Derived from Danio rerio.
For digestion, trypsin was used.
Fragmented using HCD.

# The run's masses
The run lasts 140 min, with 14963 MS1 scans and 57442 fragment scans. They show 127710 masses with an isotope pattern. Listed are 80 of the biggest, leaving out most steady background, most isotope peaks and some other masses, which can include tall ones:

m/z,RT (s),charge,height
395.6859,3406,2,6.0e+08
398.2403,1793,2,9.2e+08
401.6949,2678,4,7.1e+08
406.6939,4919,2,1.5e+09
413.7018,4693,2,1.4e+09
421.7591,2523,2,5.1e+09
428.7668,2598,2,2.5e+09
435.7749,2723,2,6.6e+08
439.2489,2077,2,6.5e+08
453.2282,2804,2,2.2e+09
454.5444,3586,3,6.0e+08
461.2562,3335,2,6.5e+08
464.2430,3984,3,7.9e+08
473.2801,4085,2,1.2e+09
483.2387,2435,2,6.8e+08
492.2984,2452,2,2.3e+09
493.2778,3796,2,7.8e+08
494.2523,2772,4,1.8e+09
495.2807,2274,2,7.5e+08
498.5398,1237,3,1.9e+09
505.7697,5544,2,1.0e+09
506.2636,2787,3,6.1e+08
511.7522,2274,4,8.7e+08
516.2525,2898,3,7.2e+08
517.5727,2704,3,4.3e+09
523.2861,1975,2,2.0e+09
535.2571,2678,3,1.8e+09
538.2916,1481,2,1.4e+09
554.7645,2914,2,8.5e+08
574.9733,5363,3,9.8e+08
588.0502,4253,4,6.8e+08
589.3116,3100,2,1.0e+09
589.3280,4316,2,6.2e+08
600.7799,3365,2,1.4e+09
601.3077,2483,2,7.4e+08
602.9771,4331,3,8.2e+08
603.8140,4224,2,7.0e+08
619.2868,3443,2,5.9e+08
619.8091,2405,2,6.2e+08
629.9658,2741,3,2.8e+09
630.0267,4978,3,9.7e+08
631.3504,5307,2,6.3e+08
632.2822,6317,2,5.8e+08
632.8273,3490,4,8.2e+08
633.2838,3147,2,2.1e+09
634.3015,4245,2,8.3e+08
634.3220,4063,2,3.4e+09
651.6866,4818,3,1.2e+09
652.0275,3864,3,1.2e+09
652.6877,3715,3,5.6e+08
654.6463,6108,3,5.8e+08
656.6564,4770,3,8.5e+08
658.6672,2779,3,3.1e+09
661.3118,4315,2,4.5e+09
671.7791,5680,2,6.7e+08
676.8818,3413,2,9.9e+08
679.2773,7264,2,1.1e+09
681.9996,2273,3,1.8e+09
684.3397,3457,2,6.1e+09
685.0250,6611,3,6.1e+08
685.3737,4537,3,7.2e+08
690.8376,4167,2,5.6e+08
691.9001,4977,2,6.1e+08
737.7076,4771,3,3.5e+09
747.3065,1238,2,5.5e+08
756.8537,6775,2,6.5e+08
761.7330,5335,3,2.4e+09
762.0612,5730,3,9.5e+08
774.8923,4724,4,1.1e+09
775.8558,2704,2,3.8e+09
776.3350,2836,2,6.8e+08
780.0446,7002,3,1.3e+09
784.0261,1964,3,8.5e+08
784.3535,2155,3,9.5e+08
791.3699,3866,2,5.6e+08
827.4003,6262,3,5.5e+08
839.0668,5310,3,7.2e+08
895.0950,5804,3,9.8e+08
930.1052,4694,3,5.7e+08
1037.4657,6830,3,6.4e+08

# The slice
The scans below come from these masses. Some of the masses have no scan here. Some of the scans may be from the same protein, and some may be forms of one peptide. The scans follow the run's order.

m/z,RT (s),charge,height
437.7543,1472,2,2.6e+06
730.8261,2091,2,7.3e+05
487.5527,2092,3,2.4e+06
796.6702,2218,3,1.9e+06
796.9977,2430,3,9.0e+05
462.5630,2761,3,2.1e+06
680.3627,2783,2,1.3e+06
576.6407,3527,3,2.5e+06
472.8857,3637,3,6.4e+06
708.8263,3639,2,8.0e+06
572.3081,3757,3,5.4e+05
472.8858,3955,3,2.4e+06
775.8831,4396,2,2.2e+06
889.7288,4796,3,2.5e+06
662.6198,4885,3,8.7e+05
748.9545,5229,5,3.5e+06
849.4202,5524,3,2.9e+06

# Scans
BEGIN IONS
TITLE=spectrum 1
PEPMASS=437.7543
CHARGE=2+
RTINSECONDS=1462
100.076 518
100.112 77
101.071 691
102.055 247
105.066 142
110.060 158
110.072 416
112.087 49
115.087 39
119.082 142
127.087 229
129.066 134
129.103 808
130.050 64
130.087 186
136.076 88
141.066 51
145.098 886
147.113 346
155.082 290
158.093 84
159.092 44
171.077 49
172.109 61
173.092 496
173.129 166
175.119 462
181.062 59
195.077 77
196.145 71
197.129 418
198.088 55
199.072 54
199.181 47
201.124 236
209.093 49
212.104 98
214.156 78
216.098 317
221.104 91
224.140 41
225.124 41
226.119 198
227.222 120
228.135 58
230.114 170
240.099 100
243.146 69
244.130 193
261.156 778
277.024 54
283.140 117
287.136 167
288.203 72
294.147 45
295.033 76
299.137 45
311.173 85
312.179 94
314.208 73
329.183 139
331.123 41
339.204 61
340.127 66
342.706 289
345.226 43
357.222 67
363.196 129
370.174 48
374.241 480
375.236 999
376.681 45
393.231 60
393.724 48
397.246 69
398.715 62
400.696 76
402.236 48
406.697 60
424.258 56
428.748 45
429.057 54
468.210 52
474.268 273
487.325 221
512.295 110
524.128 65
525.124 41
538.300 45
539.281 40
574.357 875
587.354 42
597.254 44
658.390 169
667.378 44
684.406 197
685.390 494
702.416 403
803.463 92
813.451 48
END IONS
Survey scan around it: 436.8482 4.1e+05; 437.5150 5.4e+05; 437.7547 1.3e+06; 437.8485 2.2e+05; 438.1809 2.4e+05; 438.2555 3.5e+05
Possible peptides:
* ATQSLLNK - firm
Peak labels: immonium Q (101.071) | y1-H2O (129.103) | y1-NH3 (130.087) | a2 (145.098) | y1 (147.113) | b2-H2O (155.082) | b2 (173.092) | y2-H2O (243.146) | y2-NH3 (244.130) | y2 (261.156) | b3-H2O (283.140) | internal-QSL-H2O (311.173) | internal-SLL (314.208) | internal-QSL (329.183) | y6-H2O^2+ (342.706) | b4-H2O (370.174) | y3 (374.241) | y7-H2O^2+ (393.231) | y7-NH3^2+ (393.724) | y7^2+ (402.236) | p-H2O^2+ (428.748) | y4 (487.325) | y5 (574.357) | y6-H2O (684.406) | y6-NH3 (685.390) | y6 (702.416) | y7 (803.463)

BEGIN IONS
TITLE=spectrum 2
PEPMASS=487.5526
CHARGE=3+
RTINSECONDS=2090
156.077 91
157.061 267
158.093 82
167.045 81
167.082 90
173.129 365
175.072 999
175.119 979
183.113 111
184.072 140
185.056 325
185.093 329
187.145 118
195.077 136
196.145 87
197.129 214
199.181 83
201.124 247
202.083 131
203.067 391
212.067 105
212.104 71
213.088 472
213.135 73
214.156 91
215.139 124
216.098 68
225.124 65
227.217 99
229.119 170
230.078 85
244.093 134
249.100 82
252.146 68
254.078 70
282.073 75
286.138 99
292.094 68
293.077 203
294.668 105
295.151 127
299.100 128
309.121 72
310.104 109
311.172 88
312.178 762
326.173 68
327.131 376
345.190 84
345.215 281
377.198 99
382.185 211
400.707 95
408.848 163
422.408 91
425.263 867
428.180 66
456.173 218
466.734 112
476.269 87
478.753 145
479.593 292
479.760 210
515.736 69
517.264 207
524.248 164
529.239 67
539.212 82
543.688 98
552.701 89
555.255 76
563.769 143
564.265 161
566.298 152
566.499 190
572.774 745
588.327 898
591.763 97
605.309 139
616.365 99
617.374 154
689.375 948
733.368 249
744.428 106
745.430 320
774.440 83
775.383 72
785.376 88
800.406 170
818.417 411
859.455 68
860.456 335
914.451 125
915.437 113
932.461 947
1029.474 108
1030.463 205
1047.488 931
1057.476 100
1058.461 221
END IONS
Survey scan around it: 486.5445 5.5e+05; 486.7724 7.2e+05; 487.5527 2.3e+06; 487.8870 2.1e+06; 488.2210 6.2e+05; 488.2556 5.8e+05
Possible peptides:
* DSNPDNETYLHR - firm
Peak labels: y1-NH3 (158.093) | a2 (175.072) | y1 (175.119) | internal-SN-H2O (184.072) | b2-H2O (185.056) | internal-PD-CO (185.093) | internal-SN (202.083) | b2 (203.067) | internal-NP (212.104) | internal-PD (213.088) | y3^2+ (213.135) | internal-NE-CO (216.098) | internal-DN (230.078) | internal-NE (244.093) | y4^2+ (294.668) | y2-NH3 (295.151) | b3-H2O (299.100) | y2 (312.178) | internal-NPD (327.131) | y5^2+ (345.190) | y9^3+ (382.185) | y6-H2O^2+ (400.707) | y3 (425.263) | internal-PDNE (456.173) | y7^2+ (466.734) | y8-NH3^2+ (515.736) | y8^2+ (524.248) | y9-H2O^2+ (563.769) | y9-NH3^2+ (564.265) | y9^2+ (572.774) | y4 (588.327) | y5 (689.375) | y6-H2O (800.406) | y6 (818.417) | y7-H2O (914.451) | y7-NH3 (915.437) | y7 (932.461) | y8-H2O (1029.474) | y8-NH3 (1030.463) | y8 (1047.488)
Another precursor seems to contribute: LDGAGLTPTK/2 at m/z 486.77, with b2 (229.119) | b3 (286.138) | y3 (345.215) | y6 (616.365) | y8 (744.428) | y9 (859.455)

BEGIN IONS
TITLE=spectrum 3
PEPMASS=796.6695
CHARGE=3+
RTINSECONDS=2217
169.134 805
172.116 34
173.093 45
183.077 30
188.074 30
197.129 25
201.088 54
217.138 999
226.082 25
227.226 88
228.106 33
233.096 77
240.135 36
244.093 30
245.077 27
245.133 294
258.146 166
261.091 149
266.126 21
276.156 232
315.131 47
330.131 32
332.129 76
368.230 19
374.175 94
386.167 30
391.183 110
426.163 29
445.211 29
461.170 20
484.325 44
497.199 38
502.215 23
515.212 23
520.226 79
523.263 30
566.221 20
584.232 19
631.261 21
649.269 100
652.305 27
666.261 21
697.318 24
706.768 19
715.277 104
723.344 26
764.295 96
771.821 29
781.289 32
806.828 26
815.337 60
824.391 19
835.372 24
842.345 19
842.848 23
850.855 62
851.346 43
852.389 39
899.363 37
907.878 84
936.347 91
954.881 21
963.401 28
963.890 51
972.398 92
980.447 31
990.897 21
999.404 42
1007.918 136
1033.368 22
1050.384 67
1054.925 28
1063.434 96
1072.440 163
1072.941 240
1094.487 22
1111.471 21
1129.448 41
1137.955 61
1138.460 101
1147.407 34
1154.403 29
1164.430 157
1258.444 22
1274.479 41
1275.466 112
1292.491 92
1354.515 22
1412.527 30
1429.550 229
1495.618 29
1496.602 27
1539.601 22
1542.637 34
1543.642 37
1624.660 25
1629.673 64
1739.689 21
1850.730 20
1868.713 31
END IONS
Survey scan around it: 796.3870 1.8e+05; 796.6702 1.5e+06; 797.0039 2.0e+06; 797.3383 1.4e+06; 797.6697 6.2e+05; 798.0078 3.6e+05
Possible peptides:
* IMEAENASLHQNNGDDEEDEK - firm
Peak labels: internal-EA-CO (173.093) | internal-EA-H2O (183.077) | internal-EA (201.088) | a2 (217.138) | internal-EN-H2O (226.082) | internal-ME-CO (233.096) | internal-EN (244.093) | internal-DE (245.077) | b2 (245.133) | y2-H2O (258.146) | internal-ME (261.091) | internal-HQ (266.126) | y2 (276.156) | internal-AEN (315.131) | internal-EAE (330.131) | internal-MEA (332.129) | b3 (374.175) | internal-AENA (386.167) | y3 (391.183) | b4 (445.211) | internal-MEAE (461.170) | y4-H2O (502.215) | y4 (520.226) | y5-H2O (631.261) | y5 (649.269) | y12-NH3^2+ (706.768) | y12^2+ (715.277) | y6 (764.295) | y13^2+ (771.821) | y14-NH3^2+ (806.828) | y14^2+ (815.337) | y15-NH3^2+ (842.345) | y15-NH3^2+ iso1 (842.848) | y15^2+ (850.855) | y16-NH3^2+ (899.363) | y16^2+ (907.878) | y8 (936.347) | y17-H2O^2+ (963.401) | y17-NH3^2+ (963.890) | y17^2+ (972.398) | b18-NH3^2+ (990.897) | b18^2+ (999.404) | y18^2+ (1007.918) | y9-NH3 (1033.368) | y9 (1050.384) | y19-H2O^2+ (1063.434) | y19^2+ (1072.440) | y19^2+ iso1 (1072.941) | y20-NH3^2+ (1129.448) | y20^2+ (1137.955) | y20^2+ iso1 (1138.460) | y10-NH3 (1147.407) | y10 (1164.430) | y11-H2O (1274.479) | y11-NH3 (1275.466) | y11 (1292.491) | y12-NH3 (1412.527) | y12 (1429.550) | y13 (1542.637) | y13 iso1 (1543.642) | y14 (1629.673)

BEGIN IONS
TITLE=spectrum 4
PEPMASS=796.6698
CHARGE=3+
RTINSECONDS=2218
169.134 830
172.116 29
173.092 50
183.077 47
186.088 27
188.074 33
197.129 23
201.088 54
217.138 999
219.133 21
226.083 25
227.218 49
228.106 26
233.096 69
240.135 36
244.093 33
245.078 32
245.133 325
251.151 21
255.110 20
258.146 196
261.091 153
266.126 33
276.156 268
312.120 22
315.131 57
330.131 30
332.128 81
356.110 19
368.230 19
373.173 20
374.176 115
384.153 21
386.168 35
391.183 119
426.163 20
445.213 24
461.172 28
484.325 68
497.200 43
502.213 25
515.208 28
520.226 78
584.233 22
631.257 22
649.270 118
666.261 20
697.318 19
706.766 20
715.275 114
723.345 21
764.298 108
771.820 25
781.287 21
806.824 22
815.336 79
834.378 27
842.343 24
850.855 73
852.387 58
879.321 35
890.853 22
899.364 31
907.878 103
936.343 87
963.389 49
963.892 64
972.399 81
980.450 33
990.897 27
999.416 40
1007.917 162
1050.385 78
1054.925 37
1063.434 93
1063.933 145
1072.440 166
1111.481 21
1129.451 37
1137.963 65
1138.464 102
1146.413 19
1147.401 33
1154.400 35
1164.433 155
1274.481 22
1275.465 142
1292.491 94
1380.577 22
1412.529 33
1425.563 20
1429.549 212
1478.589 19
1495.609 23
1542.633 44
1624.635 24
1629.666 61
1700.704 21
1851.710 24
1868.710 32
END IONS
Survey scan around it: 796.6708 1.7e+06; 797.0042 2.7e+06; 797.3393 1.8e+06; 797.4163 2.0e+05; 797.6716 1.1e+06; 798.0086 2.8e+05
Same precursor as scan 3 and at about the same time. Recurring here: that scan's y14, y14^2+, y15^2+, y16^2+, y17^2+, y18^2+, y19^2+ and y20^2+.
Possible peptides:
* IMEAENASLHQNNGDDEEDEK - firm
Peak labels: internal-EA-CO (173.092) | internal-EA-H2O (183.077) | internal-NA (186.088) | internal-EA (201.088) | a2 (217.138) | internal-EN-H2O (226.083) | internal-ME-CO (233.096) | internal-EN (244.093) | internal-DE (245.078) | b2 (245.133) | internal-LH (251.151) | y2-H2O (258.146) | internal-ME (261.091) | internal-HQ (266.126) | y2 (276.156) | internal-EAE-H2O (312.120) | internal-AEN (315.131) | internal-EAE (330.131) | internal-MEA (332.128) | y3-H2O (373.173) | b3 (374.176) | internal-AENA (386.168) | y3 (391.183) | b4 (445.213) | internal-MEAE (461.172) | y4-H2O (502.213) | y4 (520.226) | y5-H2O (631.257) | y5 (649.270) | y12-NH3^2+ (706.766) | y12^2+ (715.275) | y6 (764.298) | y13^2+ (771.820) | y14-NH3^2+ (806.824) | y14^2+ (815.336) | y15-NH3^2+ (842.343) | y15^2+ (850.855) | y7 (879.321) | y16-NH3^2+ (899.364) | y16^2+ (907.878) | y8 (936.343) | y17-H2O^2+ (963.389) | y17-NH3^2+ (963.892) | y17^2+ (972.399) | b18-NH3^2+ (990.897) | b18^2+ (999.416) | y18^2+ (1007.917) | y9 (1050.385) | y19-H2O^2+ (1063.434) | y19-NH3^2+ (1063.933) | y19^2+ (1072.440) | y20-NH3^2+ (1129.451) | y20^2+ (1137.963) | y20^2+ iso1 (1138.464) | y10-H2O (1146.413) | y10-NH3 (1147.401) | y10 (1164.433) | y11-H2O (1274.481) | y11-NH3 (1275.465) | y11 (1292.491) | y12-NH3 (1412.529) | y12 (1429.549) | y13 (1542.633) | y14 (1629.666) | y15 (1700.704)

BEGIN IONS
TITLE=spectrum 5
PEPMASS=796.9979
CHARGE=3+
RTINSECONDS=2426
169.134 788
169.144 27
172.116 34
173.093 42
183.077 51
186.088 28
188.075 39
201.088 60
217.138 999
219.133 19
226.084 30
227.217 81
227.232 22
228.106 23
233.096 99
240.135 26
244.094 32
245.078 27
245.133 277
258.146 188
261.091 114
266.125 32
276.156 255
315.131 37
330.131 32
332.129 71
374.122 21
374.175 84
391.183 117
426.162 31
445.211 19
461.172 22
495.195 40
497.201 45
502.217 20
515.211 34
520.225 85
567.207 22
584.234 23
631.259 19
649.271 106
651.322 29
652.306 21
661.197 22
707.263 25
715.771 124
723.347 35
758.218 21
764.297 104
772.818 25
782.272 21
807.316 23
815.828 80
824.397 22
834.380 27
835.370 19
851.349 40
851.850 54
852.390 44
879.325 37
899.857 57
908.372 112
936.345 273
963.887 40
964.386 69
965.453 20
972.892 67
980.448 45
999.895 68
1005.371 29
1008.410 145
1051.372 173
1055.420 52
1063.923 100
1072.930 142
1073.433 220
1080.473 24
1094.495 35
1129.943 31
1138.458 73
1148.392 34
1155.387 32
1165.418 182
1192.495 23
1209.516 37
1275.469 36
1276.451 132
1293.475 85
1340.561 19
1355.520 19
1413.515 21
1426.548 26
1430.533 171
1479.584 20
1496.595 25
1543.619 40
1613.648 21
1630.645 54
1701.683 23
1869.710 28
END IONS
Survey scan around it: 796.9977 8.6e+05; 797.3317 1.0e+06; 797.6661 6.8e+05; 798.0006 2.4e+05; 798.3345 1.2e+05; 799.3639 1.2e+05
Relative to scan 4, this peptide measures about 0.98 Da heavier. The peaks in common include scan 4's b4, y2, y3, y4, y5, y6, y7 and y8. Shifted by that mass, divided by the ion's charge: scan 4's y9 to 1051.372, y10 to 1165.418, y11 to 1293.475, y12 to 1430.533, y12^2+ to 715.771.
Possible peptides:
* IMEAENASLHQNN[Deamidated]GDDEEDEK - firm
Peak labels: internal-EA-CO (173.093) | internal-EA-H2O (183.077) | internal-NA (186.088) | internal-EA (201.088) | a2 (217.138) | internal-EN-H2O (226.084) | internal-ME-CO (233.096) | internal-EN (244.094) | internal-DE (245.078) | b2 (245.133) | y2-H2O (258.146) | internal-ME (261.091) | internal-HQ (266.125) | y2 (276.156) | internal-AEN (315.131) | internal-EAE (330.131) | internal-MEA (332.129) | internal-DEE (374.122) | b3 (374.175) | y3 (391.183) | b4 (445.211) | internal-MEAE (461.172) | internal-HQNN[Deamidated] (495.195) | y4-H2O (502.217) | y4 (520.225) | y5-H2O (631.259) | y5 (649.271) | y12-NH3^2+ (707.263) | y12^2+ (715.771) | y6 (764.297) | y14-NH3^2+ (807.316) | y14^2+ (815.828) | y15^2+ (851.349) | y15^2+ iso1 (851.850) | y7 (879.325) | y16-NH3^2+ (899.857) | y16^2+ (908.372) | y8 (936.345) | y17-H2O^2+ (963.887) | y17-NH3^2+ (964.386) | y17^2+ (972.892) | y18^2+ (1008.410) | y9 (1051.372) | y19-H2O^2+ (1063.923) | y19^2+ (1072.930) | y19^2+ iso1 (1073.433) | y20-NH3^2+ (1129.943) | y20^2+ (1138.458) | y10-NH3 (1148.392) | y10 (1165.418) | y11-H2O (1275.469) | y11-NH3 (1276.451) | y11 (1293.475) | y12-NH3 (1413.515) | y12 (1430.533) | y13 (1543.619) | y14 (1630.645) | y15 (1701.683)

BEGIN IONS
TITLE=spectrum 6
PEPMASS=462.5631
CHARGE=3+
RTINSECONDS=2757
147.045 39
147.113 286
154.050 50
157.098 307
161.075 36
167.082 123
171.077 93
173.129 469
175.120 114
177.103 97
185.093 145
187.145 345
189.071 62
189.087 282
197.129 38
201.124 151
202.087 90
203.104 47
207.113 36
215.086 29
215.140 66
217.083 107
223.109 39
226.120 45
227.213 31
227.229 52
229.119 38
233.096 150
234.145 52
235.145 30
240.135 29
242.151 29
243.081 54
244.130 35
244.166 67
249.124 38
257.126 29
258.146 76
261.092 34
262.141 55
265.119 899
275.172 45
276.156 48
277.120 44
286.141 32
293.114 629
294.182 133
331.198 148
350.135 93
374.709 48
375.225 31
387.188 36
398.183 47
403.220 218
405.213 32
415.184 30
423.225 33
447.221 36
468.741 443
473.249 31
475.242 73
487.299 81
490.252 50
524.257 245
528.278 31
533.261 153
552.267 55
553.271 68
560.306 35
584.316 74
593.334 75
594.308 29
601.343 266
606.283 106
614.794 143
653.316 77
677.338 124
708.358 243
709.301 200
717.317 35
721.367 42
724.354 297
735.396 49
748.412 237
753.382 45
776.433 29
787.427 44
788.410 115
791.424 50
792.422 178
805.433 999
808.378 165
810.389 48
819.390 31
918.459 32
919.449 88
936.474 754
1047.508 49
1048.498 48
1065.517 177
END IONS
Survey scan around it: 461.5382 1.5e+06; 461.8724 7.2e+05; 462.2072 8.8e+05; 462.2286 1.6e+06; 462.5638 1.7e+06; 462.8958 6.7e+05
Possible peptides:
* GVYEMGFNRPSK selected as M+1 - firm
Peak labels: y1 (147.113) | b2 (157.098) | internal-MG-CO (161.075) | internal-PS-H2O (167.082) | internal-PS (185.093) | internal-MG (189.071) | internal-EM-CO (233.096) | y2 (234.145) | internal-EM-H2O (243.081) | internal-EM (261.092) | internal-YE-CO (265.119) | internal-YE (293.114) | y3 (331.198) | y6^2+ (374.709) | y7^2+ (403.220) | y8^2+ (468.741) | internal-GFNR (475.242) | y4 (487.299) | y9-H2O^2+ (524.257) | y9^2+ (533.261) | y5-NH3 (584.316) | y5 (601.343) | y10-NH3^2+ (606.283) | y10^2+ (614.794) | y6 (748.412) | y7-H2O (787.427) | y7-NH3 (788.410) | y7 (805.433) | y8-H2O (918.459) | y8-NH3 (919.449) | y8 (936.474) | y9-H2O (1047.508) | y9-NH3 (1048.498) | y9 (1065.517)

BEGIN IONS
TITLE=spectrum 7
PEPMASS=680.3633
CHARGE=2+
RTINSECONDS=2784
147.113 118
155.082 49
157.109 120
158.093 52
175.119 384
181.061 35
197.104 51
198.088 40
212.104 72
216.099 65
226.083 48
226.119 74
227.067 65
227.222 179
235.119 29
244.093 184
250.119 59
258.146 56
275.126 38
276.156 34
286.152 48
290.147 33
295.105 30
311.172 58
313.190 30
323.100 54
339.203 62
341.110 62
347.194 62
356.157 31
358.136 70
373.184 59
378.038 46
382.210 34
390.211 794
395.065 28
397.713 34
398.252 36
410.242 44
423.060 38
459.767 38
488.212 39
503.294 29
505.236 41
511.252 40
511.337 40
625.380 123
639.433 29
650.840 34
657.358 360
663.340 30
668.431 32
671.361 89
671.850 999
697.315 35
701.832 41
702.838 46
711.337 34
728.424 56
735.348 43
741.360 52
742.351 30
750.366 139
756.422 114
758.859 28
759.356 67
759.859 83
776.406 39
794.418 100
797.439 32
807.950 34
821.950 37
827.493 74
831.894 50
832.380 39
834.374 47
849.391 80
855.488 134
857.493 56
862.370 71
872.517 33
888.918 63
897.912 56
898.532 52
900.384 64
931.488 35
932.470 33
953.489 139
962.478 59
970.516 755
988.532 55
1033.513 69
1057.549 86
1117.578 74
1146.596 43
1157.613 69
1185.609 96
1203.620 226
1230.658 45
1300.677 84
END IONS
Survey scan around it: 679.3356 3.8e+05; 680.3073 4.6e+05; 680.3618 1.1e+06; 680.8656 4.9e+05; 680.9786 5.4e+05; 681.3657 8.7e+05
Possible peptides:
* RGLAINMVDSQR - firm
Peak labels: y1-H2O (157.109) | y1-NH3 (158.093) | y1 (175.119) | b2-NH3 (197.104) | internal-SQ-H2O (198.088) | internal-SQ (216.099) | y2-NH3 (286.152) | b6^2+ (313.190) | y3-NH3 (373.184) | y3 (390.211) | b4 (398.252) | y4-NH3 (488.212) | y4 (505.236) | b5 (511.337) | b6 (625.380) | p-H2O^2+ (671.361) | p-NH3^2+ (671.850) | a7 (728.424) | y6 (735.348) | b7 (756.422) | a8 (827.493) | y7 (849.391) | b8 (855.488) | b9-NH3 (953.489) | y8 (962.478) | b9 (970.516) | y9 (1033.513) | b10 (1057.549) | y10 (1146.596) | a11 (1157.613) | b11 (1185.609) | y11 (1203.620)

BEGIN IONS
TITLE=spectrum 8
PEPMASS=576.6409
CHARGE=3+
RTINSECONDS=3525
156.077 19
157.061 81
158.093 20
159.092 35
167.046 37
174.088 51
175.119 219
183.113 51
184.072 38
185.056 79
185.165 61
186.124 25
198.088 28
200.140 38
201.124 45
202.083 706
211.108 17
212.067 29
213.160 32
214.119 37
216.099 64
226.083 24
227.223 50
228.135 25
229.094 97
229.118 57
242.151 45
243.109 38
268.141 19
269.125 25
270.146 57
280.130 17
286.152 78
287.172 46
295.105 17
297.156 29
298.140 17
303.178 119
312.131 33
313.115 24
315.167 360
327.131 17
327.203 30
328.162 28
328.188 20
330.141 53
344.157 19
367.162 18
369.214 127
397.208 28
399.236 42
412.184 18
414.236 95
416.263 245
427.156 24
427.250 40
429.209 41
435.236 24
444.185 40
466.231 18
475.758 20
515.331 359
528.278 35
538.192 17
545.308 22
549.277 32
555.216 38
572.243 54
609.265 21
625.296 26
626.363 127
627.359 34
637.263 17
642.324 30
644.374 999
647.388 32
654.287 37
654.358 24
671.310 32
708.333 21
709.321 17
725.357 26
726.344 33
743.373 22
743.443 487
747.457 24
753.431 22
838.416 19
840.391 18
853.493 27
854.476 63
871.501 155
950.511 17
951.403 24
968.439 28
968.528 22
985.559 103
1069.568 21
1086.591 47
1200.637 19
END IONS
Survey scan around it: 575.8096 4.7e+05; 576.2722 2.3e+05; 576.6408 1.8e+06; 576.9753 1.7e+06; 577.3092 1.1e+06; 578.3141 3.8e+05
Possible peptides:
* SNLVNNTNQVEVLQR - firm
Peak labels: y1-NH3 (158.093) | a2 (174.088) | y1 (175.119) | b2-H2O (184.072) | b2-NH3 (185.056) | internal-LV-CO (185.165) | internal-VN-CO (186.124) | internal-NT-H2O (198.088) | internal-NL-CO (200.140) | internal-VE-CO (201.124) | b2 (202.083) | internal-VE-H2O (211.108) | internal-LV (213.160) | internal-VN (214.119) | internal-NT (216.099) | internal-NL (228.135) | internal-NN (229.094) | internal-VE (229.118) | internal-LQ (242.151) | internal-NQ (243.109) | y2-NH3 (286.152) | a3 (287.172) | b3-H2O (297.156) | b3-NH3 (298.140) | y2 (303.178) | internal-NNT-H2O (312.131) | b3 (315.167) | internal-NLV (327.203) | internal-VNN (328.162) | internal-VEV (328.188) | internal-NNT (330.141) | internal-TNQ (344.157) | b4-NH3 (397.208) | y3-NH3 (399.236) | b4 (414.236) | y3 (416.263) | y7-H2O^2+ (427.250) | internal-VNNT (429.209) | internal-NNTN (444.185) | y4 (515.331) | b5 (528.278) | b6-NH3 (625.296) | y5-H2O (626.363) | b6 (642.324) | y5 (644.374) | b7-H2O (725.357) | b7-NH3 (726.344) | b7 (743.373) | y6 (743.443) | b8-NH3 (840.391) | y7-H2O (853.493) | y7-NH3 (854.476) | y7 (871.501) | b9-NH3 (968.439) | y9-NH3 (1069.568) | y9 (1086.591) | y10 (1200.637)

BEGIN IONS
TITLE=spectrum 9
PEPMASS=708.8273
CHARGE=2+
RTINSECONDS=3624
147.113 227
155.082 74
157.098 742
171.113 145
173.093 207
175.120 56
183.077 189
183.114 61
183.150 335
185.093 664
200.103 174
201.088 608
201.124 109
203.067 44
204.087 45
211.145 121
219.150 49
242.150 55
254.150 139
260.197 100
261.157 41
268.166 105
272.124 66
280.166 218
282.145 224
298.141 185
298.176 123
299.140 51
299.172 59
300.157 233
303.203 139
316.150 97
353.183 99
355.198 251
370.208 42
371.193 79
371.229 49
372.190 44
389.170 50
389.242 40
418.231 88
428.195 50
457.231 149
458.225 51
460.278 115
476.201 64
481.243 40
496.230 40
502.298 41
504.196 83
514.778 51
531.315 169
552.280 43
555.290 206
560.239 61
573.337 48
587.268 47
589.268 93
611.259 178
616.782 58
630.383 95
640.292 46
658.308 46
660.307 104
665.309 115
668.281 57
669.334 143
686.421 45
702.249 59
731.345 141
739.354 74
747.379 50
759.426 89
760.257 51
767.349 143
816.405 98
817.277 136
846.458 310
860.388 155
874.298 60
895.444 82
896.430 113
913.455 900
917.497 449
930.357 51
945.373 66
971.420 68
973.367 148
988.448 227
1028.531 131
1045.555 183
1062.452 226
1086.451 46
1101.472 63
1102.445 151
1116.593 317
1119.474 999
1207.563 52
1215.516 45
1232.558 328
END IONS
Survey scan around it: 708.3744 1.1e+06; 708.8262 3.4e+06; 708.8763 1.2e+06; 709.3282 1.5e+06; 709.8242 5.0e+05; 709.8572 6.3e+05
Possible peptides:
* SPIGC[+45.9877]PFNHDGVK - good
Peak labels: y1 (147.113) | a2 (157.098) | internal-IG (171.113) | internal-PI-CO (183.150) | b2 (185.093) | internal-PI (211.145) | internal-PIG (268.166) | internal-DGV (272.124) | b3-H2O (280.166) | b3 (298.176) | y3 (303.203) | b4 (355.198) | y4 (418.231) | y8^2+ (457.231) | a5 (476.201) | internal-PFNH (496.230) | b5 (504.196) | y5 (555.290) | y10^2+ (560.239) | internal-PFNHD (611.259) | y11^2+ (616.782) | y12^2+ (665.309) | internal-PFNHDG (668.281) | y6 (669.334) | y7 (816.405) | y8-H2O (895.444) | y8-NH3 (896.430) | y8 (913.455) | y9 (1062.452) | y10-H2O (1101.472) | y10-NH3 (1102.445) | y10 (1119.474) | y11 (1232.558)

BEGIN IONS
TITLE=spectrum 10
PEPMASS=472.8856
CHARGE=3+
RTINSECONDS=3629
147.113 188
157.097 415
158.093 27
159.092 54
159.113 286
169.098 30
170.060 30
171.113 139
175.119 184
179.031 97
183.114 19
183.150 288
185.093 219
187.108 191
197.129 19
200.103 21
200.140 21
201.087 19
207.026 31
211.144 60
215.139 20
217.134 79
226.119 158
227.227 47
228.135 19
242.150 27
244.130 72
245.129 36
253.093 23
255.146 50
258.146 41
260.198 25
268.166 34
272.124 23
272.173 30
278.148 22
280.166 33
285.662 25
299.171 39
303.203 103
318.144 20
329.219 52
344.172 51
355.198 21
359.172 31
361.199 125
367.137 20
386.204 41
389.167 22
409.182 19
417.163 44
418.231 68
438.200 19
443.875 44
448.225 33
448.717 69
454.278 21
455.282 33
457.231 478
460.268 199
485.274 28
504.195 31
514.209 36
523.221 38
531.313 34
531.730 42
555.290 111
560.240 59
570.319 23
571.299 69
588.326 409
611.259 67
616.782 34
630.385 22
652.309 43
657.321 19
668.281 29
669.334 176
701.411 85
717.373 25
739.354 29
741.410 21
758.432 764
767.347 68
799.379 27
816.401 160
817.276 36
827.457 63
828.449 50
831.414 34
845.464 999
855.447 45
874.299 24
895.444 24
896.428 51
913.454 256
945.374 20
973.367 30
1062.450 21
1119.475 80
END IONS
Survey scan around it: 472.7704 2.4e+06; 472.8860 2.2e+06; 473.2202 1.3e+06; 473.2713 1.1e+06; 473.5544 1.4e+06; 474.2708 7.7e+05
Same neutral mass as scan 9, in a different charge state and at about the same time. Shared peaks include that scan's y6, y7, y8, y8^2+, y9, y10, y10^2+ and y11^2+.
Possible peptides:
* SPIGC[+45.9877]PFNHDGVK - good
Peak labels: y1 (147.113) | a2 (157.097) | b2 (185.093) | internal-PIG (268.166) | internal-DGV (272.124) | y5^2+ (278.148) | b3-H2O (280.166) | y3 (303.203) | b4 (355.198) | internal-PFN (359.172) | internal-NHD (367.137) | internal-HDGV (409.182) | internal-PIGC[+45.9877] (417.163) | y4 (418.231) | y12^3+ (443.875) | y8-H2O^2+ (448.225) | y8-NH3^2+ (448.717) | y8^2+ (457.231) | b5 (504.195) | internal-FNHD (514.209) | y9-NH3^2+ (523.221) | y9^2+ (531.730) | y5 (555.290) | y10^2+ (560.240) | internal-PFNHD (611.259) | y11^2+ (616.782) | y6-NH3 (652.309) | internal-PFNHDG (668.281) | y6 (669.334) | y7-NH3 (799.379) | y7 (816.401) | y8-H2O (895.444) | y8-NH3 (896.428) | y8 (913.454) | y9 (1062.450) | y10 (1119.475)

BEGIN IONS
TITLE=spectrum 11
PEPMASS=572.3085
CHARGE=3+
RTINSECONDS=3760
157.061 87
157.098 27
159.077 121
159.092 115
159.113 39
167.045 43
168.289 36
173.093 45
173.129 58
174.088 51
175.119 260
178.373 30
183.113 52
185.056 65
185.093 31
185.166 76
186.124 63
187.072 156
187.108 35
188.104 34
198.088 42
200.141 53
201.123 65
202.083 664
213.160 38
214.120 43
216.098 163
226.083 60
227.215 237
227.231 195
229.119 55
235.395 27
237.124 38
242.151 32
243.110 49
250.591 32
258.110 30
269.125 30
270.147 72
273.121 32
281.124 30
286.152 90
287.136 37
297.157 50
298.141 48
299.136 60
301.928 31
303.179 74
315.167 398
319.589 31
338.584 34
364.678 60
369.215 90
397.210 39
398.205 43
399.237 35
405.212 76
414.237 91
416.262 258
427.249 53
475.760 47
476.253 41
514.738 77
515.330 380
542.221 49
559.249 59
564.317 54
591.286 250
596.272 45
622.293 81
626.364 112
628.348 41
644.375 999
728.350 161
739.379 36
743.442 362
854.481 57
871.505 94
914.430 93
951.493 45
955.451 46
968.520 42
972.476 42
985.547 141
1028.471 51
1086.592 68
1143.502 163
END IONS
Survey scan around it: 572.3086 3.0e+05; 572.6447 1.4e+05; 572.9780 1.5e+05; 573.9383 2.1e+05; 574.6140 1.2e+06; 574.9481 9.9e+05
Possible peptides:
* SNLVNTTNQVEVLQR - firm
Peak labels: a2 (174.088) | y1 (175.119) | b2-NH3 (185.056) | internal-LV-CO (185.166) | internal-VN-CO (186.124) | internal-NT-CO (188.104) | internal-NT-H2O (198.088) | internal-VE-CO (201.123) | b2 (202.083) | internal-LV (213.160) | internal-VN (214.120) | internal-NT (216.098) | internal-VE (229.119) | internal-LQ (242.151) | internal-NQ (243.110) | y2-NH3 (286.152) | b3-H2O (297.157) | b3-NH3 (298.141) | y2 (303.179) | b3 (315.167) | b4-NH3 (397.210) | y3-NH3 (399.237) | b4 (414.237) | y3 (416.262) | y7-H2O^2+ (427.249) | y4 (515.330) | y5-H2O (626.364) | y5 (644.375) | y6 (743.442) | y7-NH3 (854.481) | y7 (871.505) | b9-NH3 (955.451) | y8-NH3 (968.520) | b9 (972.476) | y8 (985.547) | y9 (1086.592)

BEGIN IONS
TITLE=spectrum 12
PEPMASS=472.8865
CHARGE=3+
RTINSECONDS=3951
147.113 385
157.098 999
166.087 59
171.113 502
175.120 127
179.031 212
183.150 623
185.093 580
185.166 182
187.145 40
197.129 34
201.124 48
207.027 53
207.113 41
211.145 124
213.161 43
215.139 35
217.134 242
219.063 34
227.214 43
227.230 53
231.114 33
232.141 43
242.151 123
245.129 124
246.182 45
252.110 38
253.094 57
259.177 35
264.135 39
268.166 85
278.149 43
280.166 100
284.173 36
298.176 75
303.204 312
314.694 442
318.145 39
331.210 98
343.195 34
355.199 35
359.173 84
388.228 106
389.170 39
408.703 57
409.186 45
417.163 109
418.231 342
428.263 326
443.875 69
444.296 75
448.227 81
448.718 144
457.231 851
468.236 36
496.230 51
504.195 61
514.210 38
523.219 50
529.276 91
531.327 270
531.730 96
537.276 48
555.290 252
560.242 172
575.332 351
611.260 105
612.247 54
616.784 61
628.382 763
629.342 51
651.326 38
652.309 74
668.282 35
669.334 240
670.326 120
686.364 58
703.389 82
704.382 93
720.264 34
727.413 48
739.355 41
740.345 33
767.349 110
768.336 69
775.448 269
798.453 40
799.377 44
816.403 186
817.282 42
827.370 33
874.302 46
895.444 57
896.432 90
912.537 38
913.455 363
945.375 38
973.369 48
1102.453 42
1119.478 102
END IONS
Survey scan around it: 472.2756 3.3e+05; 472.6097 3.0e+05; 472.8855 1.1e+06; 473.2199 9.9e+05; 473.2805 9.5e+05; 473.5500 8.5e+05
Same neutral mass as scan 9, at another charge, but 5 min later. Shared peaks include scan 9's y5, y6, y7, y8, y8^2+, y10, y10^2+ and y11^2+.
Possible peptides:
* SPIGC[+45.9877]PFNHDGVK - good
Peak labels: y1 (147.113) | a2 (157.098) | internal-IG (171.113) | internal-GC[+45.9877]-CO (179.031) | internal-PI-CO (183.150) | b2 (185.093) | internal-GC[+45.9877] (207.027) | internal-PI (211.145) | internal-PF-CO (217.134) | internal-PF (245.129) | y2 (246.182) | internal-NH (252.110) | internal-HD (253.094) | internal-PIG (268.166) | y5^2+ (278.149) | b3-H2O (280.166) | b3 (298.176) | y3 (303.204) | b4 (355.199) | internal-PFN (359.173) | y7^2+ (408.703) | internal-HDGV (409.186) | internal-PIGC[+45.9877] (417.163) | y4 (418.231) | y12^3+ (443.875) | y8-H2O^2+ (448.227) | y8-NH3^2+ (448.718) | y8^2+ (457.231) | internal-PFNH (496.230) | b5 (504.195) | y9-NH3^2+ (523.219) | y9^2+ (531.730) | y5-H2O (537.276) | y5 (555.290) | y10^2+ (560.242) | internal-PFNHD (611.260) | y11^2+ (616.784) | y6-H2O (651.326) | y6-NH3 (652.309) | internal-PFNHDG (668.282) | y6 (669.334) | y7-NH3 (799.377) | y7 (816.403) | y8-H2O (895.444) | y8-NH3 (896.432) | y8 (913.455) | y10-NH3 (1102.453) | y10 (1119.478)

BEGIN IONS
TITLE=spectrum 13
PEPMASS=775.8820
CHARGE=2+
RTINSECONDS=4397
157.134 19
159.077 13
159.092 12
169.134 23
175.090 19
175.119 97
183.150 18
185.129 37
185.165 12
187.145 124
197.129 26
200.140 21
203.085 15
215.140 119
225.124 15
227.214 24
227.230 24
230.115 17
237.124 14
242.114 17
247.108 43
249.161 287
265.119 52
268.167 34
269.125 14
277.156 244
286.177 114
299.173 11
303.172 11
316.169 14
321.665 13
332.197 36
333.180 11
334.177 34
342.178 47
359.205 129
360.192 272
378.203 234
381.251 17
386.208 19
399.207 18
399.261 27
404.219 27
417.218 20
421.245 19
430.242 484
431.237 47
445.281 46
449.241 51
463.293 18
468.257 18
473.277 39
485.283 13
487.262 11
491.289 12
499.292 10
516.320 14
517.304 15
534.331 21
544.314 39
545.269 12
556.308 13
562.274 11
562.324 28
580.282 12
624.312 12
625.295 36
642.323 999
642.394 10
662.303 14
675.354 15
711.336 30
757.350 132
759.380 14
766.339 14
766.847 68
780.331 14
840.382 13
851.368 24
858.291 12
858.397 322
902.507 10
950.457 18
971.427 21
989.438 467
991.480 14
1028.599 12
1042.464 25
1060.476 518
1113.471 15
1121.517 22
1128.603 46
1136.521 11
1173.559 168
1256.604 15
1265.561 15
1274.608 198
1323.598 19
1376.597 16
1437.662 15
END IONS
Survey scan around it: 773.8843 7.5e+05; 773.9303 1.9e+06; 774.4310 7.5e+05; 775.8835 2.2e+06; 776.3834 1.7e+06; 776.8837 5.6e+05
Possible peptides:
* LYTLAMTDPDAPSR - firm
Peak labels: internal-LA-CO (157.134) | internal-AM-CO (175.090) | y1 (175.119) | internal-LA (185.129) | internal-TL-CO (187.145) | internal-TL-H2O (197.129) | internal-AM (203.085) | internal-TL (215.140) | internal-YT-CO (237.124) | internal-YT-H2O (247.108) | a2 (249.161) | internal-YT (265.119) | internal-TLA-H2O (268.167) | b2 (277.156) | internal-TLA (286.177) | internal-LAM (316.169) | y3-NH3 (342.178) | y3 (359.205) | b3-H2O (360.192) | b3 (378.203) | internal-TLAM (417.218) | y4 (430.242) | internal-YTLA (449.241) | a4 (463.293) | b4-H2O (473.277) | b4 (491.289) | a5 (534.331) | b5-H2O (544.314) | y5 (545.269) | b5 (562.324) | y6-H2O (624.312) | y6-NH3 (625.295) | y6 (642.323) | b6-H2O (675.354) | y7 (757.350) | y8-H2O (840.382) | y8 (858.397) | y9-H2O (971.427) | y9 (989.438) | y10-H2O (1042.464) | y10 (1060.476) | b10 (1121.517) | y11 (1173.559) | y12-H2O (1256.604) | y12 (1274.608) | y13 (1437.662)

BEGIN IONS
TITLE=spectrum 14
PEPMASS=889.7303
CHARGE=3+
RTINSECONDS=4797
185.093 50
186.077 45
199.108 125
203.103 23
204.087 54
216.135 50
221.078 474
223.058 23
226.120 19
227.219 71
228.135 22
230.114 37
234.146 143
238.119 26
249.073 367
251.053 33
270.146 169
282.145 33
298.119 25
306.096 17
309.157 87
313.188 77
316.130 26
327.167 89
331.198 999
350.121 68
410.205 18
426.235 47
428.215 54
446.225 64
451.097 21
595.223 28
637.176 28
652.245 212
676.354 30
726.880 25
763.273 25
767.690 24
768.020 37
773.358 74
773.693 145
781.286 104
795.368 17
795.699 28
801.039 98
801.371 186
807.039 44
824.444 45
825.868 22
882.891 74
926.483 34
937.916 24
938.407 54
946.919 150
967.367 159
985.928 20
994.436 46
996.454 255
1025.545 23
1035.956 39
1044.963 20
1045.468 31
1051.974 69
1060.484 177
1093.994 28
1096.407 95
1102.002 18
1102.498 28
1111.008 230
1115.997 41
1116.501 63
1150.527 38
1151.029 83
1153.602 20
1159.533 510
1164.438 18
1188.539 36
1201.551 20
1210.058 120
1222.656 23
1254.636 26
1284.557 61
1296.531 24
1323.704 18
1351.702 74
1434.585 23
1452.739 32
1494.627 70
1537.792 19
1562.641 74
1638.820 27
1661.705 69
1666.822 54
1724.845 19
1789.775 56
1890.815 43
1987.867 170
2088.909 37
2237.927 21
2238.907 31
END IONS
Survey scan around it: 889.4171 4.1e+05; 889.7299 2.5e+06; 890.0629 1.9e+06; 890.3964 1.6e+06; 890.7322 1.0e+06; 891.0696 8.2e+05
Possible peptides:
* VC[+45.9877]TPTQVQNRPTSIEWEGC[+45.9877]DPSK - good
Peak labels: internal-PS (185.093) | internal-TP (199.108) | y2-H2O (216.135) | a2 (221.078) | internal-C[+45.9877]T-CO (223.058) | internal-QV (228.135) | internal-TQ (230.114) | y2 (234.146) | b2 (249.073) | internal-C[+45.9877]T (251.053) | internal-EW-H2O (298.119) | internal-PTQ-H2O (309.157) | y3-H2O (313.188) | internal-EW (316.130) | internal-PTQ (327.167) | y3 (331.198) | b3 (350.121) | internal-PTQV (426.235) | y4-H2O (428.215) | y4 (446.225) | internal-EGC[+45.9877]D (451.097) | y5 (595.223) | y6 (652.245) | y7-H2O (763.273) | y20^3+ (773.358) | y20^3+ iso1 (773.693) | y7 (781.286) | y21^3+ (807.039) | y14^2+ (825.868) | y15^2+ (882.891) | y16-H2O^2+ (937.916) | y16-NH3^2+ (938.407) | y16^2+ (946.919) | y8 (967.367) | y17^2+ (996.454) | y18-NH3^2+ (1051.974) | y18^2+ (1060.484) | y9 (1096.407) | y19-H2O^2+ (1102.002) | y19-NH3^2+ (1102.498) | y19^2+ (1111.008) | y20-H2O^2+ (1150.527) | y20-NH3^2+ (1151.029) | y20^2+ (1159.533) | y21-NH3^2+ (1201.551) | y21^2+ (1210.058) | y22^2+ (1284.557) | y11 (1296.531) | y13 (1494.627)

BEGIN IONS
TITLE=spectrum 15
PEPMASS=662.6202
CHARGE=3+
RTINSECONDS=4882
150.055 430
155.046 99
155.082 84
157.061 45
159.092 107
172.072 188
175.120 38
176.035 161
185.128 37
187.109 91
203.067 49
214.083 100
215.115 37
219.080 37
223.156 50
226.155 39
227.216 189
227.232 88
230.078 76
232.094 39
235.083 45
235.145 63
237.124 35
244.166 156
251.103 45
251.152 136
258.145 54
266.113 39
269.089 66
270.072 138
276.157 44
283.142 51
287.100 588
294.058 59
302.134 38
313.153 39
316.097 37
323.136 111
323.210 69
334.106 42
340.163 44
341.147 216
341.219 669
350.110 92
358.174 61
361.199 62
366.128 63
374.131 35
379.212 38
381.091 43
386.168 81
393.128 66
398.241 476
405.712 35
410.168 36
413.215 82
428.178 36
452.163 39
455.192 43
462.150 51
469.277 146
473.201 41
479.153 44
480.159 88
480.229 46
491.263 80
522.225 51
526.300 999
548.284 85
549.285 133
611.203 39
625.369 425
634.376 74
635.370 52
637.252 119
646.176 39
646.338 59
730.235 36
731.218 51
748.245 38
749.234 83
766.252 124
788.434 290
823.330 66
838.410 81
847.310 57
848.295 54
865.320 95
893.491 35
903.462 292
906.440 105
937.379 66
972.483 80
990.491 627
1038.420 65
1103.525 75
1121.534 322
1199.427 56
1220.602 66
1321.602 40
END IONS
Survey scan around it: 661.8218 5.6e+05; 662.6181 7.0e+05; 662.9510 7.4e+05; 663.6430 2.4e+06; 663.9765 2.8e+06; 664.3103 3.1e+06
Possible peptides:
* GNDVSSGC[+45.9877]VMSDYVGAGPPK - good
Peak labels: b2-NH3 (155.046) | internal-GP (155.082) | b2 (172.072) | internal-VS (187.109) | internal-SD (203.067) | internal-SSG-H2O (214.083) | internal-MS (219.080) | y2-H2O (226.155) | internal-ND (230.078) | internal-SSG (232.094) | y5^2+ (235.145) | y2 (244.166) | b3-H2O (269.089) | b3-NH3 (270.072) | internal-GAGP (283.142) | b3 (287.100) | internal-SGC[+45.9877] (294.058) | internal-DVS (302.134) | internal-MSD-H2O (316.097) | y3-H2O (323.210) | internal-MSD (334.106) | y3 (341.219) | a4 (358.174) | internal-SDY (366.128) | internal-SSGC[+45.9877] (381.091) | b4 (386.168) | internal-SGC[+45.9877]V (393.128) | y4 (398.241) | b5-H2O (455.192) | y5 (469.277) | b5 (473.201) | y6 (526.300) | y7 (625.369) | b8-H2O (748.245) | b8 (766.252) | y8 (788.434) | b9-H2O (847.310) | b9-NH3 (848.295) | b9 (865.320) | y9 (903.462) | y10-H2O (972.483) | y10 (990.491) | y11-H2O (1103.525) | y11 (1121.534) | y12 (1220.602)

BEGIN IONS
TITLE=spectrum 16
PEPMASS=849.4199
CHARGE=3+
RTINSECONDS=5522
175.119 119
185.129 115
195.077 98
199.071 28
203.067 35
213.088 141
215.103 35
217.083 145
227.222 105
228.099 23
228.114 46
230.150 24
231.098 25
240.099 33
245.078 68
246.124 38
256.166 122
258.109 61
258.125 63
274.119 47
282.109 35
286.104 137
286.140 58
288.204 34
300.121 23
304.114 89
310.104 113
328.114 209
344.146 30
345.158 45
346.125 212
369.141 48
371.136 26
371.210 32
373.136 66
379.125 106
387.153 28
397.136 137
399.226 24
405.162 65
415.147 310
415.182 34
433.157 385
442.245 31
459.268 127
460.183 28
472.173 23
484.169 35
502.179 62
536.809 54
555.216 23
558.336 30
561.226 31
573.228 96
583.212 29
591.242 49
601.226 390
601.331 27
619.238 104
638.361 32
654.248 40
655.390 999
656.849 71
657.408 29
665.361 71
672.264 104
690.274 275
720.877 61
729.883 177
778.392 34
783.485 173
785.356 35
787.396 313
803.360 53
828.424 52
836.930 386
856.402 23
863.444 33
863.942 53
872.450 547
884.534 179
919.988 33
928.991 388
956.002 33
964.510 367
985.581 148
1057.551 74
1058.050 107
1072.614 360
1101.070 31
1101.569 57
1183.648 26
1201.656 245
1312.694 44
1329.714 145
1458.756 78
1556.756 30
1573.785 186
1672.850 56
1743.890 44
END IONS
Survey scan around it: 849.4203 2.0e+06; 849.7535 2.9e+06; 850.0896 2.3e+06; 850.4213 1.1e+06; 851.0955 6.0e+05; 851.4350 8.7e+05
Possible peptides:
* [Acetyl]-STDSWALAVDEQESTTKPVGNLR - firm
Peak labels: y1 (175.119) | internal-AL (185.129) | internal-TD-H2O (199.071) | internal-DS (203.067) | b2-H2O (213.088) | internal-VD (215.103) | internal-TD (217.083) | internal-TK (230.150) | b2 (231.098) | internal-EQ-H2O (240.099) | internal-DE (245.078) | internal-SW-CO (246.124) | internal-ALA (256.166) | internal-EQ (258.109) | internal-WA (258.125) | internal-SW (274.119) | internal-TDS-H2O (286.104) | internal-AVD (286.140) | y2 (288.204) | internal-TDS (304.114) | b3-H2O (328.114) | internal-VDE (344.146) | internal-SWA (345.158) | b3 (346.125) | internal-EQE-H2O (369.141) | internal-WAL (371.210) | internal-DEQ (373.136) | internal-EQE (387.153) | internal-LAVD (399.226) | a4 (405.162) | b4-H2O (415.147) | internal-AVDE (415.182) | b4 (433.157) | y4-NH3 (442.245) | y4 (459.268) | internal-DSWA (460.183) | internal-DEQE (502.179) | y10^2+ (536.809) | y5 (558.336) | a5 (591.242) | b5-H2O (601.226) | y11^2+ (601.331) | b5 (619.238) | y6-NH3 (638.361) | y6 (655.390) | y12-NH3^2+ (656.849) | y12^2+ (665.361) | b6-H2O (672.264) | b6 (690.274) | y13-H2O^2+ (720.877) | y13^2+ (729.883) | y14-H2O^2+ (778.392) | y7 (783.485) | y14^2+ (787.396) | b7 (803.360) | y15-NH3^2+ (828.424) | y15^2+ (836.930) | y16-H2O^2+ (863.444) | y16-NH3^2+ (863.942) | y16^2+ (872.450) | y8 (884.534) | y17-H2O^2+ (919.988) | y17^2+ (928.991) | y18-NH3^2+ (956.002) | y18^2+ (964.510) | y9 (985.581) | y19^2+ (1057.551) | y19^2+ iso1 (1058.050) | y10 (1072.614) | y20^2+ (1101.070) | y20^2+ iso1 (1101.569) | y11-H2O (1183.648) | y11 (1201.656) | y12-NH3 (1312.694) | y12 (1329.714) | y13 (1458.756) | y14-NH3 (1556.756) | y14 (1573.785) | y15 (1672.850) | y16 (1743.890)

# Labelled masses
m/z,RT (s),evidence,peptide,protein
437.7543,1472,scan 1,ATQSLLNK,ddx19a
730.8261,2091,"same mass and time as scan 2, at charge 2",DSNPDNETYLHR,ddx19a
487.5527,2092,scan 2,DSNPDNETYLHR,ddx19a
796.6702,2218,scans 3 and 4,IMEAENASLHQNNGDDEEDEK,ddx19a
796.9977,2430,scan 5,IMEAENASLHQNN[Deamidated]GDDEEDEK,ddx19a
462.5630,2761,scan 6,GVYEMGFNRPSK selected as M+1,ddx19a
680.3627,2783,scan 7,RGLAINMVDSQR,ddx19a
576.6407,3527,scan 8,SNLVNNTNQVEVLQR,ddx19a
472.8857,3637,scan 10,SPIGC[+45.9877]PFNHDGVK,Uncharacterized protein (A0AC58IMU3)
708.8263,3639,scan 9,SPIGC[+45.9877]PFNHDGVK,Uncharacterized protein (A0AC58IMU3)
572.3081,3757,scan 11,SNLVNTTNQVEVLQR,a variant or close relative of ddx19a
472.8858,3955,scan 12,SPIGC[+45.9877]PFNHDGVK,Uncharacterized protein (A0AC58IMU3)
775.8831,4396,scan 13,LYTLAMTDPDAPSR,pebp1
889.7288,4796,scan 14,VC[+45.9877]TPTQVQNRPTSIEWEGC[+45.9877]DPSK,pebp1
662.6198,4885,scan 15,GNDVSSGC[+45.9877]VMSDYVGAGPPK,pebp1
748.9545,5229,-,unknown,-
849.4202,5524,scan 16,[Acetyl]-STDSWALAVDEQESTTKPVGNLR,ddx19a

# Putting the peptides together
- Scans 1, 2, 3, 4, 5, 6, 7, 8, 11 and 16: 8 peptides of RNA helicase (ddx19a, B3DFU8) or of its close relatives.
- Scans 13, 14 and 15: 3 peptides of Phosphatidylethanolamine binding protein (pebp1, Q6NYS4). These scans cover residues 40-76 and 94-113 of its 187 residues.